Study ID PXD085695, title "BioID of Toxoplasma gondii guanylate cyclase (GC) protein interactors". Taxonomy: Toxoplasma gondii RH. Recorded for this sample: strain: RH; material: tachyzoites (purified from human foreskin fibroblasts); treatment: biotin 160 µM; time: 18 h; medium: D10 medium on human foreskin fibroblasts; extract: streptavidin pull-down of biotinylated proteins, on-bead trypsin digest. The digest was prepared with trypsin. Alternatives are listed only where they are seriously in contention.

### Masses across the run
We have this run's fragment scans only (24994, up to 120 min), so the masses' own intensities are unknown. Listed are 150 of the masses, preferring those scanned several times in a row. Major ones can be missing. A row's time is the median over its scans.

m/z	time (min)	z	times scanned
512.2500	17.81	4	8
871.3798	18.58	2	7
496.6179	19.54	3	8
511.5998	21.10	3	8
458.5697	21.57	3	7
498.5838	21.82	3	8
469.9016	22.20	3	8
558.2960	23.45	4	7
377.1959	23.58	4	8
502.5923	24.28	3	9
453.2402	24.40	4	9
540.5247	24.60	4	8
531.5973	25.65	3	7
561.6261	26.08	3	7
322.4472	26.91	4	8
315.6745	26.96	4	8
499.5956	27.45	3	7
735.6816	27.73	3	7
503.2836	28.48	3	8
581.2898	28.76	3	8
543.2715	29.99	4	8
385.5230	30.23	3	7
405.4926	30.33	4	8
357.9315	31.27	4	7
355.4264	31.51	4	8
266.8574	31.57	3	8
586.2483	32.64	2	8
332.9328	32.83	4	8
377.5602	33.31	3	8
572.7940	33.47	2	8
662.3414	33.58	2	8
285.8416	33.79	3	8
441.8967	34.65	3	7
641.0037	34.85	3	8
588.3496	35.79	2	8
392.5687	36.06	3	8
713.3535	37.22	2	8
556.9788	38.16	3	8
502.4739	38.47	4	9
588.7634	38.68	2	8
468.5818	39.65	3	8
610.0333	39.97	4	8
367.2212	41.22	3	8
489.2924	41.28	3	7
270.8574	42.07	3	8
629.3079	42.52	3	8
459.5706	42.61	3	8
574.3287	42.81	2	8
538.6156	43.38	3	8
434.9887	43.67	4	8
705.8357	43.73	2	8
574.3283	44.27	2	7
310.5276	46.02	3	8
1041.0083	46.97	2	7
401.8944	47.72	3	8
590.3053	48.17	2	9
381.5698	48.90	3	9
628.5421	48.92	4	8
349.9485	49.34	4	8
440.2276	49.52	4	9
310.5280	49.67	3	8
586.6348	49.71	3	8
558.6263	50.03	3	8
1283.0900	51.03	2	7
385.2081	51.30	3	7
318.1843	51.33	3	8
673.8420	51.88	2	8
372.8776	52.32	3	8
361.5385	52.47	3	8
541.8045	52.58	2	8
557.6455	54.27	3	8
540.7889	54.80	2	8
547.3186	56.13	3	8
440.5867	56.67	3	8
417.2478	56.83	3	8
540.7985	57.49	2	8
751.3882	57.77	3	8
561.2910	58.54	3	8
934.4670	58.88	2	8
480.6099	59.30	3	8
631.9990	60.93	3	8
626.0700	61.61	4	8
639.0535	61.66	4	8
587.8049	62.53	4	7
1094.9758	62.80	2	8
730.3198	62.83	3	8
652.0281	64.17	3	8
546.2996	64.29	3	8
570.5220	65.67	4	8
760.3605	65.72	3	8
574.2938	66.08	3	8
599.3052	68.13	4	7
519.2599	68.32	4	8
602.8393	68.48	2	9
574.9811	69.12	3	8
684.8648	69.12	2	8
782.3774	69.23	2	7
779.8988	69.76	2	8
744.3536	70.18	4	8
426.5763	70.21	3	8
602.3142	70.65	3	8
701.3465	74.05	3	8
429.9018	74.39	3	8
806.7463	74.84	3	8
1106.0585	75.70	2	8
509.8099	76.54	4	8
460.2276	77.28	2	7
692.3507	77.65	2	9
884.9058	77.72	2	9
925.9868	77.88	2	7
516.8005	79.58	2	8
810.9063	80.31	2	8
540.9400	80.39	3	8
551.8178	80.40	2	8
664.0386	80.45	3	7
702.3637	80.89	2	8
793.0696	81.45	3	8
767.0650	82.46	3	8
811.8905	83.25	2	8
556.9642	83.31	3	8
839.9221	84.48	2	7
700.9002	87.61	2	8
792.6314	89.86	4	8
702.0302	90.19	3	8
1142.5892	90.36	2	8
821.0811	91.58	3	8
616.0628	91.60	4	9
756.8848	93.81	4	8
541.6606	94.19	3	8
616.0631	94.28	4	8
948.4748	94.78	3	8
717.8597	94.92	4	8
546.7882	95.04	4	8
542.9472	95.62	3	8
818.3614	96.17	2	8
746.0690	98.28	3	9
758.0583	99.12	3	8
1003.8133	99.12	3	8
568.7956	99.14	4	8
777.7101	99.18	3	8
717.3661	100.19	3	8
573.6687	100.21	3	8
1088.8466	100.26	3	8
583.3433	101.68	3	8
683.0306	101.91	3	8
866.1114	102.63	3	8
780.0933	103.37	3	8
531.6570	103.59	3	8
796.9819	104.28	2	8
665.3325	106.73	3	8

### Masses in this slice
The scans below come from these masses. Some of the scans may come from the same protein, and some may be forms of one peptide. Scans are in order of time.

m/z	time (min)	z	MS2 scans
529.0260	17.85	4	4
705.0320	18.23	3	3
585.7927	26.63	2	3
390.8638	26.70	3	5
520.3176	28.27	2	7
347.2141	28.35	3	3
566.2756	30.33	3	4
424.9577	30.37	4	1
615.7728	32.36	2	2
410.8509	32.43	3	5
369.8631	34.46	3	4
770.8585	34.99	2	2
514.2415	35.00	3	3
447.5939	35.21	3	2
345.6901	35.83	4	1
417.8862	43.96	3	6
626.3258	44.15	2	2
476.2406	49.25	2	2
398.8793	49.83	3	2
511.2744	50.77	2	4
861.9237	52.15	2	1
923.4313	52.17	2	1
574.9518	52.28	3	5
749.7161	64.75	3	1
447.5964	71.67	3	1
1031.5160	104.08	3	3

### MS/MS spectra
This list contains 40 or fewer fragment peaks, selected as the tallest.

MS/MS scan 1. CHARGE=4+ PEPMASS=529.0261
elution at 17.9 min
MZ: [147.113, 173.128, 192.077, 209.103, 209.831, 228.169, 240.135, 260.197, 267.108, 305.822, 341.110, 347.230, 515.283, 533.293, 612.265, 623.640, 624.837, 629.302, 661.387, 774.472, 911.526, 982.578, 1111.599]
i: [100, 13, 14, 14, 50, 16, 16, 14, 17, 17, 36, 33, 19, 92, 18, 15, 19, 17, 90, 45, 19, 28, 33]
Marked peaks: 147.113: y_1; 209.103: internal AH; 228.169: b_2; 260.197: y_2; 267.108: internal HE; 347.230: y_3; 515.283: y_5-18; 533.293: y_5; 624.837: y_11^2+; 629.302: y_17^3+; 661.387: y_6; 774.472: y_7; 911.526: y_8; 982.578: y_9; 1111.599: y_10
Hits:
* VKENDAAHHEAHLKGESIK [99%]
From: Ribosomal protein L21, putative (BN1205_006195, A0A125YMU1)

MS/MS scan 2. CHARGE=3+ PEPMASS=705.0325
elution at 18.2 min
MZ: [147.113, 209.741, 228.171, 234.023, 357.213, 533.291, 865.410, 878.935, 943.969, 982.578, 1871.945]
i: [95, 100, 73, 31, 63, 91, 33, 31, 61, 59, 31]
Same neutral mass as scan 1, at another charge and at about the same time. Shared peaks include that scan's b_2, y_1, y_5 and y_9.
Marked peaks: 147.113: y_1; 228.171: b_2; 357.213: b_3; 533.291: y_5; 865.410: b_8; 878.935: y_16^2+; 982.578: y_9
Hits:
* VKENDAAHHEAHLKGESIK [90%]
From: Ribosomal protein L21, putative (BN1205_006195, A0A125YMU1)

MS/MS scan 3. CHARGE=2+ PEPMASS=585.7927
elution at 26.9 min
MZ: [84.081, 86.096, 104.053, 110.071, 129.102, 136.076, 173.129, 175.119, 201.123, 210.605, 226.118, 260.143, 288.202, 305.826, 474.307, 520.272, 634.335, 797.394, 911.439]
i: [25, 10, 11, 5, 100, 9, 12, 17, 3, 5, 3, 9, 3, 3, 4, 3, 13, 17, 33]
Marked peaks: 84.081: imm(K-17); 86.096: imm(L/I); 104.053: imm(M); 136.076: imm(Y); 175.119: y_1; 260.143: b_2; 288.202: y_2; 474.307: y_4; 520.272: y_8^2+; 634.335: y_5; 797.394: y_6; 911.439: y_7
Hits:
* MKNYC(+57.02)SVIR [99%]
From: 60S ribosomal protein L3, putative (BN1205_068250, B9PMX8)

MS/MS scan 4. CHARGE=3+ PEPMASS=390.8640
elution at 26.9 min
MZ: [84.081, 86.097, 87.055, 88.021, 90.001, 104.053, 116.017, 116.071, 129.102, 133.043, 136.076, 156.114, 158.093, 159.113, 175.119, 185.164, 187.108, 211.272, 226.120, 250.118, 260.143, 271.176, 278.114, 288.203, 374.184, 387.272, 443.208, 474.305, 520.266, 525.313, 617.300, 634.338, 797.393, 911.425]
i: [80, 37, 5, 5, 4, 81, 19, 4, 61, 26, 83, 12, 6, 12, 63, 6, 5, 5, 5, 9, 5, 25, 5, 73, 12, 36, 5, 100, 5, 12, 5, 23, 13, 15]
The same neutral mass as scan 3, at another charge and at about the same time. The peaks in common include scan 3's b_2, y_1, y_2, y_4, y_5, y_6, y_7 and y_8^2+.
Marked peaks: 84.081: imm(K-17); 86.097: imm(L/I); 87.055: imm(N); 104.053: imm(M); 133.043: imm(C(cam)); 136.076: imm(Y); 158.093: y_1-17; 159.113: internal SV-28; 175.119: y_1; 187.108: internal SV; 250.118: internal NY-28; 260.143: b_2; 271.176: y_2-17; 278.114: internal NY; 288.203: y_2; 374.184: b_3; 387.272: y_3; 474.305: y_4; 520.266: y_8^2+; 617.300: y_5-17; 634.338: y_5; 797.393: y_6; 911.425: y_7
Hits:
* MKNYC(+57.02)SVIR [99%]
From: 60S ribosomal protein L3, putative (BN1205_068250, B9PMX8)

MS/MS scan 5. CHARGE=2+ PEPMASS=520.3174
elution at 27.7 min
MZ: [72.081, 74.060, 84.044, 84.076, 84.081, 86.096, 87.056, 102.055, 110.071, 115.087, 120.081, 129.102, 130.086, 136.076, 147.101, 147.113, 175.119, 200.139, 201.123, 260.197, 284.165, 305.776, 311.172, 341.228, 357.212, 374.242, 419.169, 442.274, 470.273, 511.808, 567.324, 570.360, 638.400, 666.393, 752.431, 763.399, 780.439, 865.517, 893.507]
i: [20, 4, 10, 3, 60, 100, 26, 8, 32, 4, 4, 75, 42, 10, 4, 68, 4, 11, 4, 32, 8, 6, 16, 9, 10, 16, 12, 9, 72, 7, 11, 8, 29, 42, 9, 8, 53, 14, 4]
Marked peaks: 72.081: imm(V); 84.044: imm(E-18); 84.081: imm(K-17); 86.096: imm(L/I); 87.056: imm(N); 102.055: imm(E); 129.102: y_1-18; 130.086: y_1-17; 147.113: y_1; 260.197: y_2; 284.165: b_5^2+; 311.172: internal PVN; 341.228: b_3; 357.212: y_3-17; 374.242: y_3; 442.274: a_4; 470.273: b_4; 511.808: precursor-17^2+; 567.324: b_5; 570.360: y_5; 638.400: a_6; 666.393: b_6; 763.399: b_7-17; 780.439: b_7; 865.517: y_8-18; 893.507: b_8
Hits:
* RALEPVNLK [99%]
From: 60S ribosomal protein L3, putative (BN1205_068250, B9PMX8)

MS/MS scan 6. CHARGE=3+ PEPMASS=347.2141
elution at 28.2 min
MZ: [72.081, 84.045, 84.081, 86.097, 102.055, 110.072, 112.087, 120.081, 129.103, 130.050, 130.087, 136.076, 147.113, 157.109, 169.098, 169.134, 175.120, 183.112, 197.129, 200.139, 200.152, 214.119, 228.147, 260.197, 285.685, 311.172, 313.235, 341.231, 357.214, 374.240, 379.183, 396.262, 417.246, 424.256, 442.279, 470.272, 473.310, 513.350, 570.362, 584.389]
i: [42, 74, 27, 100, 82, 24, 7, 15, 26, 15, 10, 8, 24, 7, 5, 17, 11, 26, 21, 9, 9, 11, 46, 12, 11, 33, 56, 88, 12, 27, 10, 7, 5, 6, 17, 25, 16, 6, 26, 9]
The same neutral mass as scan 5, at another charge and at about the same time. Shared peaks include scan 5's b_3, b_4, y_1, y_2, y_3 and y_5.
Marked peaks: 72.081: imm(V); 84.045: imm(E-18); 84.081: imm(K-17); 86.097: imm(L/I); 102.055: imm(E); 112.087: imm(R-17); 129.103: y_1-18; 130.087: y_1-17; 147.113: y_1; 169.134: internal PV-28; 197.129: internal PV; 200.152: a_2; 214.119: internal VN; 228.147: b_2; 260.197: y_2; 285.685: y_5^2+; 311.172: internal PVN; 313.235: a_3; 341.231: b_3; 357.214: y_3-17; 374.240: y_3; 424.256: internal PVNL; 442.279: a_4; 470.272: b_4; 473.310: y_4; 570.362: y_5
Hits:
* RALEPVNLK [99%]
From: 60S ribosomal protein L3, putative (BN1205_068250, B9PMX8)

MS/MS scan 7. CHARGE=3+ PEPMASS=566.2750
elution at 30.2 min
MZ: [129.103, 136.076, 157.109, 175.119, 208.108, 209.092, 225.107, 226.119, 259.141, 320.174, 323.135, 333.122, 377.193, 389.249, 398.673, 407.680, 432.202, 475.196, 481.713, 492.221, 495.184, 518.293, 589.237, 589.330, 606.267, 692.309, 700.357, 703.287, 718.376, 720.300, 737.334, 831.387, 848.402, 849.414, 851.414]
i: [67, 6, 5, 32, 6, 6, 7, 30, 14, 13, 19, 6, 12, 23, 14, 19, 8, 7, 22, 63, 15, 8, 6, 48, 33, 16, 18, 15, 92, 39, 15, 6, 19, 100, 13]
Marked peaks: 136.076: imm(Y); 157.109: y_1-18; 175.119: y_1; 259.141: y_2-17; 320.174: b_2; 377.193: b_3; 389.249: y_3; 475.196: b_4-17; 481.713: b_8-17^2+; 492.221: b_4; 518.293: y_4; 589.237: b_5-17; 589.330: y_5; 606.267: b_5; 692.309: a_6; 700.357: y_6-18; 703.287: b_6-17; 718.376: y_6; 720.300: b_6; 848.402: b_7; 849.414: y_7
Hits:
* RYGDNNKMEAELTR [99%]
From: 60S ribosomal protein L3, putative (BN1205_068250, B9PMX8)

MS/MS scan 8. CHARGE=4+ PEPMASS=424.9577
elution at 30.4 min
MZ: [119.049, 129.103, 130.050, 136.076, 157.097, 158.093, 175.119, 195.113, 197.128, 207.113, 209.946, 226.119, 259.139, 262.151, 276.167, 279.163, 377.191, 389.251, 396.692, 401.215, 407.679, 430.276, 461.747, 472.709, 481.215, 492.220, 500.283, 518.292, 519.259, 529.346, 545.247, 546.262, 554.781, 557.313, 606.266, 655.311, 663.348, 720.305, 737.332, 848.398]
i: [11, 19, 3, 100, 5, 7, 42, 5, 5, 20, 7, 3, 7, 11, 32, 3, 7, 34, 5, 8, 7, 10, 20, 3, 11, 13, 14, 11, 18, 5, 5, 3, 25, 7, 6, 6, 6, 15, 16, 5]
The same neutral mass as scan 7, at another charge and at about the same time. The peaks in common include that scan's b_3, b_4, b_5, b_6, b_7, y_1, y_3 and y_4.
Marked peaks: 136.076: imm(Y); 158.093: y_1-17; 175.119: y_1; 259.139: y_2-17; 276.167: y_2; 377.191: b_3; 389.251: y_3; 481.215: b_8-18^2+; 492.220: b_4; 500.283: y_4-18; 518.292: y_4; 606.266: b_5; 720.305: b_6; 848.398: b_7
Hits:
* RYGDNNKMEAELTR [99%]
From: 60S ribosomal protein L3, putative (BN1205_068250, B9PMX8)

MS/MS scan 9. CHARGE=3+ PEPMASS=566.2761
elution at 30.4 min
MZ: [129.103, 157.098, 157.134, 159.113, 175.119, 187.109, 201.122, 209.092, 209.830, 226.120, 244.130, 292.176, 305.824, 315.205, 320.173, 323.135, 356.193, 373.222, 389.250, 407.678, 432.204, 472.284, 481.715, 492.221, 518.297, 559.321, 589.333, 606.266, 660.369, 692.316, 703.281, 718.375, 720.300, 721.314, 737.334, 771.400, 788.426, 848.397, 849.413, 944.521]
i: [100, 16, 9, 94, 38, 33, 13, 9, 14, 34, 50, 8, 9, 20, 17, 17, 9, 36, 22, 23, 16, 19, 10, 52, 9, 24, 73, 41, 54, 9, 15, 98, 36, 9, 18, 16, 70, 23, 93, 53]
The same precursor as scan 7 and at about the same time. Shared peaks include that scan's b_6, b_7, y_1, y_3, y_4, y_5, y_6 and y_7.
Marked peaks: 175.119: y_1; 292.176: a_2; 320.173: b_2; 389.250: y_3; 481.715: b_8-17^2+; 492.221: b_4; 518.297: y_4; 589.333: y_5; 606.266: b_5; 692.316: a_6; 703.281: b_6-17; 718.375: y_6; 720.300: b_6; 848.397: b_7; 849.413: y_7
Hits:
* RYGDNNKMEAELTR [99%]
From: 60S ribosomal protein L3, putative (BN1205_068250, B9PMX8)

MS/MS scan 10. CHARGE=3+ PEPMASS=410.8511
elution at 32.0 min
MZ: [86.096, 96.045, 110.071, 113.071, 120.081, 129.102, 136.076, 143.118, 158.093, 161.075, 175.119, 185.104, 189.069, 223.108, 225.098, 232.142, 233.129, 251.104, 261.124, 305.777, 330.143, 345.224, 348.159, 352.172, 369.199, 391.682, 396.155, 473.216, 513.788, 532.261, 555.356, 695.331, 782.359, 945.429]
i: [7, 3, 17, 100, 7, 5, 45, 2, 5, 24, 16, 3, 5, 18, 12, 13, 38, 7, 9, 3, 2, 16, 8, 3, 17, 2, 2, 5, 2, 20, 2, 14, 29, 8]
Marked peaks: 110.071: imm(H); 136.076: imm(Y); 158.093: y_1-17; 161.075: a_2; 175.119: y_1; 185.104: y_3^2+; 189.069: b_2; 223.108: internal YS-28; 232.142: y_2; 233.129: internal PY-28; 251.104: internal YS; 261.124: internal PY; 330.143: internal PYS-18; 348.159: internal PYS; 352.172: y_3-17; 369.199: y_3; 391.682: y_6^2+; 473.216: y_7^2+; 532.261: y_4; 695.331: y_5; 782.359: y_6; 945.429: y_7
Hits:
* GMPYSYYHGR [99%]
From: Ribosomal protein L21, putative (BN1205_006195, A0A125YMU1)

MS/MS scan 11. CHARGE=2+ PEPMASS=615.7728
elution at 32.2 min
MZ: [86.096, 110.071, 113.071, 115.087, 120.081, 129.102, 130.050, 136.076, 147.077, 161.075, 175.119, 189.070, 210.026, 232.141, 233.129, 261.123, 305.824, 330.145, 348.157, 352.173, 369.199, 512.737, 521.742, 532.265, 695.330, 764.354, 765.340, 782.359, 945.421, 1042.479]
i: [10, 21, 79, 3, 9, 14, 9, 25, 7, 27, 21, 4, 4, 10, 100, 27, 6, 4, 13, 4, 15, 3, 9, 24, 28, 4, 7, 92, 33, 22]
Same neutral mass as scan 10, at another charge and at about the same time. Recurring here: that scan's b_2, y_1, y_2, y_3, y_4, y_5, y_6 and y_7.
Marked peaks: 110.071: imm(H); 136.076: imm(Y); 161.075: a_2; 175.119: y_1; 189.070: b_2; 232.141: y_2; 233.129: internal PY-28; 261.123: internal PY; 330.145: internal PYS-18; 348.157: internal PYS; 352.173: y_3-17; 369.199: y_3; 512.737: y_8-18^2+; 521.742: y_8^2+; 532.265: y_4; 695.330: y_5; 764.354: y_6-18; 765.340: y_6-17; 782.359: y_6; 945.421: y_7; 1042.479: y_8
Hits:
* GMPYSYYHGR [99%]
From: Ribosomal protein L21, putative (BN1205_006195, A0A125YMU1)

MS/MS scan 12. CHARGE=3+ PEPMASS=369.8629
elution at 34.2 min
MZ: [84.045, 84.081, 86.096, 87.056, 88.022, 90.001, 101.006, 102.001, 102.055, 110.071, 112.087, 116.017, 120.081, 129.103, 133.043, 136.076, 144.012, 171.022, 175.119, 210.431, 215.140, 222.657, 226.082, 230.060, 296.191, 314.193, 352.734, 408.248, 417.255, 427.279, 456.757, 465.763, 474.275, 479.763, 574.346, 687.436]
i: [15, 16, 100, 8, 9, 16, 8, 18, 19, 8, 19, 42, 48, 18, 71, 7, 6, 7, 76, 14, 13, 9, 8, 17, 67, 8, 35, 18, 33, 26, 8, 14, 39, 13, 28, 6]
Marked peaks: 84.045: imm(E-18); 86.096: imm(L/I); 87.056: imm(N); 102.055: imm(E); 112.087: imm(R-17); 120.081: imm(F); 133.043: a_1; 175.119: y_1; 222.657: y_3^2+; 296.191: y_4^2+; 314.193: y_2-17; 352.734: y_5^2+; 408.248: y_6-18^2+; 417.255: y_6^2+; 427.279: y_3-17; 465.763: y_7-17^2+; 474.275: y_7^2+; 574.346: y_4-17; 687.436: y_5-17
Hits:
* C(+57.02)NELFLRR [99%]
From: Ribosomal protein L21, putative (BN1205_006195, A0A125YMU1)

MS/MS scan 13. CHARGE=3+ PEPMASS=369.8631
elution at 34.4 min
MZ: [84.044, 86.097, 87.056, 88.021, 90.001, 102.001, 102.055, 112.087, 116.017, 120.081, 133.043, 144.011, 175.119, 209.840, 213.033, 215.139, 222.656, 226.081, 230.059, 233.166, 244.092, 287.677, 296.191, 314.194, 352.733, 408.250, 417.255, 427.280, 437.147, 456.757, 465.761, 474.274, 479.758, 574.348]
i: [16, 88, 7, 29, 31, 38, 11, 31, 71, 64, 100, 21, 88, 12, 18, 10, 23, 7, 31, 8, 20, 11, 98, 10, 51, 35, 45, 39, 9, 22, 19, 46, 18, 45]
Same precursor as scan 12 and at about the same time. Recurring here: that scan's y_1, y_3^2+, y_4^2+, y_5^2+, y_6^2+ and y_7^2+.
Marked peaks: 84.044: imm(E-18); 86.097: imm(L/I); 87.056: imm(N); 102.055: imm(E); 112.087: imm(R-17); 120.081: imm(F); 133.043: a_1; 175.119: y_1; 222.656: y_3^2+; 226.081: internal NE-18; 244.092: internal NE; 287.677: y_4-17^2+; 296.191: y_4^2+; 314.194: y_2-17; 352.733: y_5^2+; 408.250: y_6-18^2+; 417.255: y_6^2+; 427.280: y_3-17; 465.761: y_7-17^2+; 474.274: y_7^2+; 574.348: y_4-17
Hits:
* C(+57.02)NELFLRR [99%]
From: Ribosomal protein L21, putative (BN1205_006195, A0A125YMU1)

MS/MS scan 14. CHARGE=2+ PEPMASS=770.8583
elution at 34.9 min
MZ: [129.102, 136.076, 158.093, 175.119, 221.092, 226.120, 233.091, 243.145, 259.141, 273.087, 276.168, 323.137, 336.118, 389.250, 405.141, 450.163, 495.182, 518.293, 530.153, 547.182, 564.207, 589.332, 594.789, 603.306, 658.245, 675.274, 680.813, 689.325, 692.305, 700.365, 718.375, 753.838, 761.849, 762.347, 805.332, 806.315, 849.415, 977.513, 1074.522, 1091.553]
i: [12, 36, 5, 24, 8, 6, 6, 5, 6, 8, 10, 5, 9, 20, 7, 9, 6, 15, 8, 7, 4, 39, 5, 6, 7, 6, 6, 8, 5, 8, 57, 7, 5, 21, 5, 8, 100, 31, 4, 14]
Compared with scan 8, the neutral mass is about 156.10 Da lighter. Shared peaks include that scan's y_1, y_2, y_3 and y_4. Shifted by that mass: scan 8's b_3 to 221.092 (b_2 here), b_4 to 336.118 (b_3 here), b_5 to 450.163 (b_4 here), b_6 to 564.207 (b_5 here), b_7 to 692.305 (b_6 here).
Marked peaks: 136.076: imm(Y); 158.093: y_1-17; 175.119: y_1; 221.092: b_2; 243.145: internal NK; 259.141: y_2-17; 276.168: y_2; 336.118: b_3; 389.250: y_3; 450.163: b_4; 518.293: y_4; 547.182: b_5-17; 564.207: b_5; 589.332: y_5; 594.789: y_10-17^2+; 603.306: y_10^2+; 675.274: b_6-17; 680.813: y_12-17^2+; 689.325: y_12^2+; 692.305: b_6; 700.365: y_6-18; 718.375: y_6; 761.849: precursor-18^2+; 762.347: precursor-17^2+; 805.332: b_7-18; 806.315: b_7-17; 849.415: y_7; 977.513: y_8; 1074.522: y_9-17; 1091.553: y_9
Hits:
* YGDNNKMEAELTR [99%]
From: 60S ribosomal protein L3, putative (BN1205_068250, B9PMX8)

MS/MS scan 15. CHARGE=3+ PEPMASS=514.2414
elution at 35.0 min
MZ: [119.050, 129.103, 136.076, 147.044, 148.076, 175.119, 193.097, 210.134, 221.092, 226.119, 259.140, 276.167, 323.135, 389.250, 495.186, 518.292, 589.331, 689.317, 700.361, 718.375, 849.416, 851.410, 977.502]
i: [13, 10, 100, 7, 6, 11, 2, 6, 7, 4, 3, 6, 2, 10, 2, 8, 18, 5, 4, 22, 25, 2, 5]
The same neutral mass as scan 14, in a different charge state and at about the same time. Recurring here: scan 14's y_2, y_3, y_4, y_5, y_6, y_7, y_8 and y_12^2+.
Marked peaks: 136.076: imm(Y); 175.119: y_1; 193.097: a_2; 221.092: b_2; 259.140: y_2-17; 276.167: y_2; 389.250: y_3; 518.292: y_4; 589.331: y_5; 689.317: y_12^2+; 700.361: y_6-18; 718.375: y_6; 849.416: y_7; 977.502: y_8
Hits:
* YGDNNKMEAELTR [99%]
From: 60S ribosomal protein L3, putative (BN1205_068250, B9PMX8)

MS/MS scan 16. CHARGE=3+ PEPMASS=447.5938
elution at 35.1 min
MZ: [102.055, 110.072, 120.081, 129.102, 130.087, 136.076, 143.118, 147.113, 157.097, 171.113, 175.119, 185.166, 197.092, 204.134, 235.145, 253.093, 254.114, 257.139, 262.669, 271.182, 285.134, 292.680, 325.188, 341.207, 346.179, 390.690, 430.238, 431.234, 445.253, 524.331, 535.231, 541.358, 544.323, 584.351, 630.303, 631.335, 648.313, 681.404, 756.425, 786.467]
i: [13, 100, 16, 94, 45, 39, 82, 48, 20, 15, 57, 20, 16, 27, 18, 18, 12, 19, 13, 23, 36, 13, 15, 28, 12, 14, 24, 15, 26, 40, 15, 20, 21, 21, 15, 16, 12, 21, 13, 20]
Marked peaks: 102.055: imm(E); 143.118: a_2; 171.113: b_2; 175.119: y_1; 346.179: y_3; 445.253: y_4; 544.323: y_5; 786.467: y_7
Hits:
* AVGVEVNKVVGNR [99%]
From: Ribosomal protein L21, putative (BN1205_006195, A0A125YMU1)

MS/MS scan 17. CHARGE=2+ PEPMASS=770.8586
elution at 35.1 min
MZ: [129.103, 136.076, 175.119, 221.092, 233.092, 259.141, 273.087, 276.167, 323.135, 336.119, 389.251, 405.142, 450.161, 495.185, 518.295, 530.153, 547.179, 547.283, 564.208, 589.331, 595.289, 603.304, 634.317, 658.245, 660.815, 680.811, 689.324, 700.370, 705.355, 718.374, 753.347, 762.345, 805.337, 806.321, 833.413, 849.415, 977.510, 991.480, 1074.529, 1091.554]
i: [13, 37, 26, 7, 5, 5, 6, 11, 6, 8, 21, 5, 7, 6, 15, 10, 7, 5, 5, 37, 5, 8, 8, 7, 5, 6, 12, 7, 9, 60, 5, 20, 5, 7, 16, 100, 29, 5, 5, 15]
The same neutral mass as scan 15, in a different charge state and at about the same time. The peaks in common include scan 15's y_2, y_3, y_4, y_5, y_6, y_7, y_8 and y_12^2+.
Marked peaks: 136.076: imm(Y); 175.119: y_1; 221.092: b_2; 259.141: y_2-17; 276.167: y_2; 336.119: b_3; 389.251: y_3; 450.161: b_4; 518.295: y_4; 547.179: b_5-17; 564.208: b_5; 589.331: y_5; 603.304: y_10^2+; 660.815: y_11^2+; 680.811: y_12-17^2+; 689.324: y_12^2+; 700.370: y_6-18; 718.374: y_6; 762.345: precursor-17^2+; 805.337: b_7-18; 806.321: b_7-17; 849.415: y_7; 977.510: y_8; 1074.529: y_9-17; 1091.554: y_9
Hits:
* YGDNNKMEAELTR [99%]
From: 60S ribosomal protein L3, putative (BN1205_068250, B9PMX8)

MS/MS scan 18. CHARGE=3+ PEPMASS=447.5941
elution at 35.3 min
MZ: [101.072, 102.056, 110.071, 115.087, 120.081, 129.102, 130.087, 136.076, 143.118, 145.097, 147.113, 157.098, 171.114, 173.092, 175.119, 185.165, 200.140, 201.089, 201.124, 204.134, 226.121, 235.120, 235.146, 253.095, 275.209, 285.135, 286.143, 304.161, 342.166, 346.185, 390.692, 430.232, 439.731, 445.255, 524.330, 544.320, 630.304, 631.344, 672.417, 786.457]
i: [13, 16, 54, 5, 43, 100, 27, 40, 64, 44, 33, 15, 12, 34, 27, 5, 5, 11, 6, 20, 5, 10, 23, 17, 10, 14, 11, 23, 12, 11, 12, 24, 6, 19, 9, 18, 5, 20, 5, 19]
The same precursor as scan 16 and at about the same time. Recurring here: that scan's b_2, y_1, y_3, y_4, y_5 and y_7.
Marked peaks: 102.056: imm(E); 143.118: a_2; 171.114: b_2; 175.119: y_1; 200.140: a_3; 286.143: internal GVE; 346.185: y_3; 445.255: y_4; 544.320: y_5; 672.417: y_6; 786.457: y_7
Hits:
* AVGVEVNKVVGNR [99%]
From: Ribosomal protein L21, putative (BN1205_006195, A0A125YMU1)

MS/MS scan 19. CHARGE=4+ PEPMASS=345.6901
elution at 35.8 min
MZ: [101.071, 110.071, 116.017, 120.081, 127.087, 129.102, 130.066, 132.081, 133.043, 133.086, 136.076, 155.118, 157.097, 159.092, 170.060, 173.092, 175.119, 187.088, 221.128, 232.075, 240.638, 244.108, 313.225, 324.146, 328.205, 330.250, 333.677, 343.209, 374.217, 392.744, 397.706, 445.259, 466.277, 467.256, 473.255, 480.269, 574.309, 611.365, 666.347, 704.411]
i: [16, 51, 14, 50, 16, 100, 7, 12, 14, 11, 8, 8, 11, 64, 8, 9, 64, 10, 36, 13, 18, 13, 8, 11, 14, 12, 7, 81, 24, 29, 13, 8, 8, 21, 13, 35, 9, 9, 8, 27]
Marked peaks: 110.071: imm(H); 133.043: imm(C(cam)); 159.092: imm(W); 175.119: y_1; 232.075: internal AC(+57.02); 240.638: y_4^2+; 313.225: b_3; 324.146: internal WH; 333.677: y_5^2+; 343.209: y_3; 397.706: y_7^2+; 445.259: a_4; 473.255: b_4; 480.269: y_4; 666.347: y_5
Hits:
* KIAC(+57.02)IGAWHPAR [99%]
From: 60S ribosomal protein L3, putative (BN1205_068250, B9PMX8)

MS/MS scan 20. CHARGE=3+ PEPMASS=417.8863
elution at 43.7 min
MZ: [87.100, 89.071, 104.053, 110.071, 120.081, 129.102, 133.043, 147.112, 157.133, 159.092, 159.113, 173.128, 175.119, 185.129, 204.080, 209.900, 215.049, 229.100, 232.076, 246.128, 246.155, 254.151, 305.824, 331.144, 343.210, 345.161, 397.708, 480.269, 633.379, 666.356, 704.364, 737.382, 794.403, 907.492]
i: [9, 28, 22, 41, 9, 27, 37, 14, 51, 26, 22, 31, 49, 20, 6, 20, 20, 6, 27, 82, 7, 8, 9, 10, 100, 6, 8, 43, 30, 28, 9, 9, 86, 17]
Against scan 19, this peptide measures about 128.09 Da lighter. Recurring here: that scan's y_1, y_3, y_4 and y_7^2+. Moved by the same mass: that scan's b_3 to 185.129 (b_2 here), b_4 to 345.161 (b_3 here).
Marked peaks: 110.071: imm(H); 133.043: imm(C(cam)); 157.133: a_2; 159.092: imm(W); 175.119: y_1; 185.129: b_2; 204.080: internal AC(+57.02)-28; 232.076: internal AC(+57.02); 246.155: y_2; 331.144: internal C(+57.02)IG; 343.210: y_3; 345.161: b_3; 397.708: y_7^2+; 480.269: y_4; 737.382: y_6; 794.403: y_7; 907.492: y_8
Hits:
* IAC(+57.02)IGAWHPAR [99%]
From: 60S ribosomal protein L3, putative (BN1205_068250, B9PMX8)

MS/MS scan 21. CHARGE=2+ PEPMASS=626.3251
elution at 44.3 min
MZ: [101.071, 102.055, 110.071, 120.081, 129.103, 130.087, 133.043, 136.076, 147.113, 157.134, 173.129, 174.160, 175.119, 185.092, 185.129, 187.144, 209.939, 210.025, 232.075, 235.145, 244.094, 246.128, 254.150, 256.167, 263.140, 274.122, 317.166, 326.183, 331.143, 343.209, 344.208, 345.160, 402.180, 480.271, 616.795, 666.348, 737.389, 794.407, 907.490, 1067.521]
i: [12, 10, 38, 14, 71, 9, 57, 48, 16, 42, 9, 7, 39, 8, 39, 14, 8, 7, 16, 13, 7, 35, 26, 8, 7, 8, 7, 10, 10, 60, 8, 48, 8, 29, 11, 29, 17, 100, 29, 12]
The same neutral mass as scan 20, in a different charge state. The peaks in common include that scan's b_2, b_3, y_1, y_3, y_4, y_6, y_7 and y_8.
Marked peaks: 110.071: imm(H); 133.043: imm(C(cam)); 157.134: a_2; 175.119: y_1; 185.129: b_2; 232.075: internal AC(+57.02); 246.128: internal C(+57.02)I-28; 274.122: internal C(+57.02)I; 317.166: a_3; 326.183: y_3-17; 331.143: internal C(+57.02)IG; 343.209: y_3; 345.160: b_3; 402.180: internal AC(+57.02)IG; 480.271: y_4; 666.348: y_5; 737.389: y_6; 794.407: y_7; 907.490: y_8; 1067.521: y_9
Hits:
* IAC(+57.02)IGAWHPAR [99%]
From: 60S ribosomal protein L3, putative (BN1205_068250, B9PMX8)

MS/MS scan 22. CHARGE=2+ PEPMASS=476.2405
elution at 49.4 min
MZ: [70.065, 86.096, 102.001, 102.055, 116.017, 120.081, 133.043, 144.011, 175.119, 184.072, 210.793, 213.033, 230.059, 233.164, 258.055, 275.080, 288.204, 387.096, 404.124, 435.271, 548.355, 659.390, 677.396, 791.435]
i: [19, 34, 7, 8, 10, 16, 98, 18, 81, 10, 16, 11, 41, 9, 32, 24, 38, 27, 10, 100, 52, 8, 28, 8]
Marked peaks: 86.096: imm(L/I); 102.055: imm(E); 120.081: imm(F); 133.043: a_1; 175.119: y_1; 258.055: b_2-17; 275.080: b_2; 288.204: y_2; 387.096: b_3-17; 404.124: b_3; 435.271: y_3; 548.355: y_4; 659.390: y_5-18; 677.396: y_5; 791.435: y_6
Hits:
* C(+57.02)NELFLR [99%]
From: Ribosomal protein L21, putative (BN1205_006195, A0A125YMU1)

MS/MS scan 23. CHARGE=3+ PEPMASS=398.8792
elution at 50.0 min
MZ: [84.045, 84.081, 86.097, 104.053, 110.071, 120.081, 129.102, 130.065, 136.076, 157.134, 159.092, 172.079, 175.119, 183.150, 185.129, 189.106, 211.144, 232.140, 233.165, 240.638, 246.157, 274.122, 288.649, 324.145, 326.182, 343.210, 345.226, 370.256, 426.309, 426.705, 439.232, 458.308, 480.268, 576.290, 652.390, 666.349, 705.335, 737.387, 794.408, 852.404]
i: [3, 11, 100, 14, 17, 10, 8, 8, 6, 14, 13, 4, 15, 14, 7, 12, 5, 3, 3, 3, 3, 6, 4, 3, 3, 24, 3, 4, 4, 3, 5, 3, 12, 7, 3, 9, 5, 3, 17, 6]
Against scan 21, this peptide measures about 57.02 Da lighter. Shared peaks include that scan's b_2, y_1, y_3, y_4, y_5, y_6 and y_7.
Marked peaks: 86.097: imm(L/I); 110.071: imm(H); 157.134: a_2; 159.092: imm(W); 175.119: y_1; 185.129: b_2; 240.638: y_4^2+; 246.157: y_2; 274.122: internal CIG; 324.145: internal WH; 326.182: y_3-17; 343.210: y_3; 480.268: y_4; 666.349: y_5; 737.387: y_6; 794.408: y_7
Hits:
* IACIGAWHPAR [99%]
From: 60S ribosomal protein L3, putative (BN1205_068250, B9PMX8)

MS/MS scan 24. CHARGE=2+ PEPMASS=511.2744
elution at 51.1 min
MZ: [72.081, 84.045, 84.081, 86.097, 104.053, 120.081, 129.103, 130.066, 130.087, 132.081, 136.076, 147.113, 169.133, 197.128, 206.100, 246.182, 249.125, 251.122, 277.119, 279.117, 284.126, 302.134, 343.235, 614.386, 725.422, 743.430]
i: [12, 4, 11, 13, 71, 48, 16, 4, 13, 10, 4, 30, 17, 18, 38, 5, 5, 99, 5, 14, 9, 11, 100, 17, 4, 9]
Marked peaks: 72.081: imm(V); 84.045: imm(E-18); 84.081: imm(K-17); 104.053: imm(M); 120.081: imm(F); 129.103: y_1-18; 130.087: y_1-17; 147.113: y_1; 169.133: internal VP-28; 197.128: internal VP; 246.182: y_2; 249.125: internal FE-28; 251.122: a_2; 277.119: internal FE; 279.117: b_2; 284.126: internal ETA-18; 302.134: internal ETA; 343.235: y_3; 614.386: y_6; 725.422: y_7-18; 743.430: y_7
Hits:
* MFETAVPVK [99%]
From: 60S ribosomal protein L3, putative (BN1205_068250, B9PMX8)

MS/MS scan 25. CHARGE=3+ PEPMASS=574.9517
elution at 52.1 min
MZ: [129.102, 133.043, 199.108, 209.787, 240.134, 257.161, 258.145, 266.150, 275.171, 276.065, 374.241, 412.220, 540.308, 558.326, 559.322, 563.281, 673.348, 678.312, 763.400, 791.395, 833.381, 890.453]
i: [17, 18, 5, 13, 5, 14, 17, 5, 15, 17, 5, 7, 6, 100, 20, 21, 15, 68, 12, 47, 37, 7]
Marked peaks: 129.102: y_1-18; 133.043: imm(C(cam)); 257.161: y_2-18; 258.145: y_2-17; 275.171: y_2; 276.065: internal C(+57.02)D; 374.241: y_3; 412.220: internal PSVQ; 540.308: y_5-18; 558.326: y_5; 563.281: b_5; 673.348: y_6; 678.312: b_6; 763.400: a_7; 791.395: b_7; 833.381: y_7; 890.453: b_8
Hits:
* KGDYVDIVC(+57.02)DPSVQK [99%]
From: Ribosomal protein L21, putative (BN1205_006195, A0A125YMU1)

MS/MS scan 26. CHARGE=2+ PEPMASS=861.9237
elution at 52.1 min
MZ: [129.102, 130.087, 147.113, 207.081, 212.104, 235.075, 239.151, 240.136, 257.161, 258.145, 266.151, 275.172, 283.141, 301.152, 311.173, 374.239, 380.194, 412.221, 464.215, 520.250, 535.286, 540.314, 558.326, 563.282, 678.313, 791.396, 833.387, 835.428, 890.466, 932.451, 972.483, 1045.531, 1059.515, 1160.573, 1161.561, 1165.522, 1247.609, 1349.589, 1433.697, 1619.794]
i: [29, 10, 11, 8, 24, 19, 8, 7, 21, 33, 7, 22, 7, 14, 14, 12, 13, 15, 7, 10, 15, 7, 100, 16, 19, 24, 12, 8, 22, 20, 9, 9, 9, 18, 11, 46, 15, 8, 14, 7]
Same neutral mass as scan 25, at another charge and at about the same time. Recurring here: scan 25's b_5, b_6, b_7, b_8, y_2, y_3, y_5 and y_7.
Marked peaks: 129.102: y_1-18; 130.087: y_1-17; 147.113: y_1; 257.161: y_2-18; 258.145: y_2-17; 275.172: y_2; 283.141: b_3-18; 301.152: b_3; 374.239: y_3; 412.221: internal PSVQ; 464.215: b_4; 535.286: a_5; 540.314: y_5-18; 558.326: y_5; 563.282: b_5; 678.313: b_6; 791.396: b_7; 833.387: y_7; 890.466: b_8; 932.451: y_8; 1045.531: y_9; 1160.573: y_10; 1165.522: b_10; 1349.589: b_12
Hits:
* KGDYVDIVC(+57.02)DPSVQK [99%]
From: Ribosomal protein L21, putative (BN1205_006195, A0A125YMU1)
Looks chimeric with: M(+15.99)SGEC(+57.02)APNVSVSVSTSHTTISGGGSR, charge 3, m/z 861.06; its peaks: 235.075: b_2; 520.250: y_6; 835.428: y_9; 972.483: y_10; 1059.515: y_11; 1247.609: y_13; 1433.697: y_15; 1619.794: y_17

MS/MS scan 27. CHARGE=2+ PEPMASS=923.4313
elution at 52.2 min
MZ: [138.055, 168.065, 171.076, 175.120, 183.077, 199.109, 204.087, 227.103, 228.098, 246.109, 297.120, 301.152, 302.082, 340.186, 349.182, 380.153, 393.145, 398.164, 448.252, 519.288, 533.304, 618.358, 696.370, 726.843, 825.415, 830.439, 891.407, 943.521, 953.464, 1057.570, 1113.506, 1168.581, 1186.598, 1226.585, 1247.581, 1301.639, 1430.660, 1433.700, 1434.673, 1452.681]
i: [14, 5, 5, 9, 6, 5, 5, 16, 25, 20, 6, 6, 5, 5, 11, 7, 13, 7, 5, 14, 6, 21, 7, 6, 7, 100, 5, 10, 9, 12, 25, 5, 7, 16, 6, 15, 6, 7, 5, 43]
Marked peaks: 175.120: y_1; 183.077: b_2-18; 297.120: b_3-18; 349.182: y_3; 398.164: b_4-18; 448.252: y_4; 519.288: y_5; 618.358: y_6; 830.439: y_8; 943.521: y_9; 1057.570: y_10; 1186.598: y_11; 1301.639: y_12; 1430.660: y_13
Hits:
* EANTEDENIPDVAVSSR [99%]
From: CDP-alcohol phosphatidyltransferase superfamily protein (BN1205_072950, B9QAV9)

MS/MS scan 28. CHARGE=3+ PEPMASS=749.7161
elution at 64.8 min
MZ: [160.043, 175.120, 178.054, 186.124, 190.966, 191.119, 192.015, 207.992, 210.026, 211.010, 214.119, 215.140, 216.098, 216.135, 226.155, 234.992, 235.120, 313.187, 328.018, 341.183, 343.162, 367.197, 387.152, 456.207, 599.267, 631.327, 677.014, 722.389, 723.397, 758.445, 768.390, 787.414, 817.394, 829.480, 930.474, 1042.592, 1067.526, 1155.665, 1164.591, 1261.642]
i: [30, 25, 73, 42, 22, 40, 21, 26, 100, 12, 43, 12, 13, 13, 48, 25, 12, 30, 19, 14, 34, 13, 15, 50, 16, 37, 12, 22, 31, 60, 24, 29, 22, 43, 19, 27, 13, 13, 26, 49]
Marked peaks: 191.119: a_2; 214.119: b_4-17^2+; 313.187: internal PSK; 341.183: internal PKD; 367.197: y_3; 456.207: internal PKDD; 631.327: y_11^2+; 677.014: y_18^3+; 787.414: y_14^2+; 817.394: y_7; 930.474: y_8; 1067.526: y_9; 1164.591: y_10; 1261.642: y_11
Hits:
* AFPKDDPSKPPHLTAFMGYK [90%]
From: 60S ribosomal protein L3, putative (BN1205_068250, B9PMX8)

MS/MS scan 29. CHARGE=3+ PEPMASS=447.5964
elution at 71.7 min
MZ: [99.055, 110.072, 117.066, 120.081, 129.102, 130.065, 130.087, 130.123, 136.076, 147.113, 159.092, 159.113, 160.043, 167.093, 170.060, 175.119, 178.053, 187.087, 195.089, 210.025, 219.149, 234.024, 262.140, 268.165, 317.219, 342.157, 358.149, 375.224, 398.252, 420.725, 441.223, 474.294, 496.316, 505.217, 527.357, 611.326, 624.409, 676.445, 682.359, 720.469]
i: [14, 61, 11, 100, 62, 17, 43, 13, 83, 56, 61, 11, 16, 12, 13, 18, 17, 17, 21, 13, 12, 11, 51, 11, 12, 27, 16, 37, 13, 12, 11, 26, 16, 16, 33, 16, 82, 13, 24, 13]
Marked peaks: 110.072: imm(H); 120.081: imm(F); 129.102: y_1-18; 130.087: y_1-17; 136.076: imm(Y); 147.113: y_1; 159.113: y_3^2+; 167.093: internal GH-28; 195.089: internal GH; 219.149: a_2; 268.165: internal PLG; 317.219: y_3; 342.157: internal FGH; 358.149: internal GHY; 441.223: b_4; 505.217: internal FGHY; 527.357: y_5; 624.409: y_6; 720.469: y_7-17
Hits:
* VFGHYIPPLGLK [90%]
From: CDP-alcohol phosphatidyltransferase superfamily protein (BN1205_072950, B9QAV9)

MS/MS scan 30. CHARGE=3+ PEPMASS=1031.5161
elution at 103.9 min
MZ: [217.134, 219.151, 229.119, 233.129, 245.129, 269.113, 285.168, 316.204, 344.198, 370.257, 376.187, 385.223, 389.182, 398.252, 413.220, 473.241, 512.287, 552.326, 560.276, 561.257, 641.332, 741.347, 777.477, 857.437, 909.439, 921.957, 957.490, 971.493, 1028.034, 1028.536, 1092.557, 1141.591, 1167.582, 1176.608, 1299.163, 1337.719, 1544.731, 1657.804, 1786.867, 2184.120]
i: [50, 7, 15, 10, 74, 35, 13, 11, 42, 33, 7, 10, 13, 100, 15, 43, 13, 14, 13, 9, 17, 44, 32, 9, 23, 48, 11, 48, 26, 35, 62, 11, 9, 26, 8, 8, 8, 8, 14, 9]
Marked peaks: 217.134: internal PF-28; 229.119: internal EV; 245.129: internal PF; 269.113: y_2; 285.168: b_2; 344.198: internal PFV; 370.257: a_3; 376.187: internal FVE; 398.252: b_3; 413.220: internal PAPF; 473.241: internal PFVE; 512.287: internal PAPFV; 552.326: b_5; 560.276: internal PFVES; 641.332: internal PAPFVE; 741.347: y_6; 777.477: b_7; 857.437: b_16^2+; 909.439: y_8; 921.957: b_17^2+; 971.493: b_18^2+; 1028.034: b_19^2+; 1028.536: b_19^2+ isotope; 1092.557: b_20^2+; 1176.608: b_22^2+; 1337.719: b_12; 2184.120: b_20
Hits:
* RQIPGPKPGC(+57.02)FVSGTMEVLEPAPFVESY [90%]
From: Ribosomal protein L21, putative (BN1205_006195, A0A125YMU1)

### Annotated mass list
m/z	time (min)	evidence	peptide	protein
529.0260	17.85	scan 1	VKENDAAHHEAHLKGESIK	Ribosomal protein L21, putative (A0A125YMU1)
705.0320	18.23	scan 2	VKENDAAHHEAHLKGESIK	Ribosomal protein L21, putative (A0A125YMU1)
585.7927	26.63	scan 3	MKNYC(+57.02)SVIR	60S ribosomal protein L3, putative (B9PMX8)
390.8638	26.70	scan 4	MKNYC(+57.02)SVIR	60S ribosomal protein L3, putative (B9PMX8)
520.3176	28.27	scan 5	RALEPVNLK	60S ribosomal protein L3, putative (B9PMX8)
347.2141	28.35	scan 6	RALEPVNLK	60S ribosomal protein L3, putative (B9PMX8)
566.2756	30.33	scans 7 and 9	RYGDNNKMEAELTR	60S ribosomal protein L3, putative (B9PMX8)
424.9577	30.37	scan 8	RYGDNNKMEAELTR	60S ribosomal protein L3, putative (B9PMX8)
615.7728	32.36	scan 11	GMPYSYYHGR	Ribosomal protein L21, putative (A0A125YMU1)
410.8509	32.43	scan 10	GMPYSYYHGR	Ribosomal protein L21, putative (A0A125YMU1)
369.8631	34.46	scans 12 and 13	C(+57.02)NELFLRR	Ribosomal protein L21, putative (A0A125YMU1)
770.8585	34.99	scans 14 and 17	YGDNNKMEAELTR	60S ribosomal protein L3, putative (B9PMX8)
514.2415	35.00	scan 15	YGDNNKMEAELTR	60S ribosomal protein L3, putative (B9PMX8)
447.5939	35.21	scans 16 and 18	AVGVEVNKVVGNR	Ribosomal protein L21, putative (A0A125YMU1)
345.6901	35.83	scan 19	KIAC(+57.02)IGAWHPAR	60S ribosomal protein L3, putative (B9PMX8)
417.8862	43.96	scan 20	IAC(+57.02)IGAWHPAR	60S ribosomal protein L3, putative (B9PMX8)
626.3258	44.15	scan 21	IAC(+57.02)IGAWHPAR	60S ribosomal protein L3, putative (B9PMX8)
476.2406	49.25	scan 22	C(+57.02)NELFLR	Ribosomal protein L21, putative (A0A125YMU1)
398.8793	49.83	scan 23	IACIGAWHPAR	60S ribosomal protein L3, putative (B9PMX8)
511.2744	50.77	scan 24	MFETAVPVK	60S ribosomal protein L3, putative (B9PMX8)
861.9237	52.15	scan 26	KGDYVDIVC(+57.02)DPSVQK	Ribosomal protein L21, putative (A0A125YMU1)
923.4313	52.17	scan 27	EANTEDENIPDVAVSSR	CDP-alcohol phosphatidyltransferase superfamily protein (B9QAV9)
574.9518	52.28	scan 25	KGDYVDIVC(+57.02)DPSVQK	Ribosomal protein L21, putative (A0A125YMU1)
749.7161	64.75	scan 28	AFPKDDPSKPPHLTAFMGYK	60S ribosomal protein L3, putative (B9PMX8)
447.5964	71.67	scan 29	VFGHYIPPLGLK	CDP-alcohol phosphatidyltransferase superfamily protein (B9QAV9)
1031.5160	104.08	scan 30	RQIPGPKPGC(+57.02)FVSGTMEVLEPAPFVESY	Ribosomal protein L21, putative (A0A125YMU1)

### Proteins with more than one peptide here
- Scans 1, 2, 10, 11, 12, 13, 16, 18, 22, 25, 26 and 30: 7 peptides of Ribosomal protein L21, putative (BN1205_006195, A0A125YMU1). These scans cover residues 36-60, 71-83, 101-127 and 130-157 of its 157 residues.
- Scans 3, 4, 5, 6, 7, 8, 9, 14, 15, 17, 19, 20, 21, 23, 24 and 28: 8 peptides of 60S ribosomal protein L3, putative (BN1205_068250, B9PMX8). These scans cover residues 31-50, 136-158, 197-205, 247-258 and 348-356 of its 389 residues.
- Scans 27 and 29: 2 peptides of CDP-alcohol phosphatidyltransferase superfamily protein (BN1205_072950, B9QAV9). These scans cover residues 2-13 and 426-442 of its 449 residues.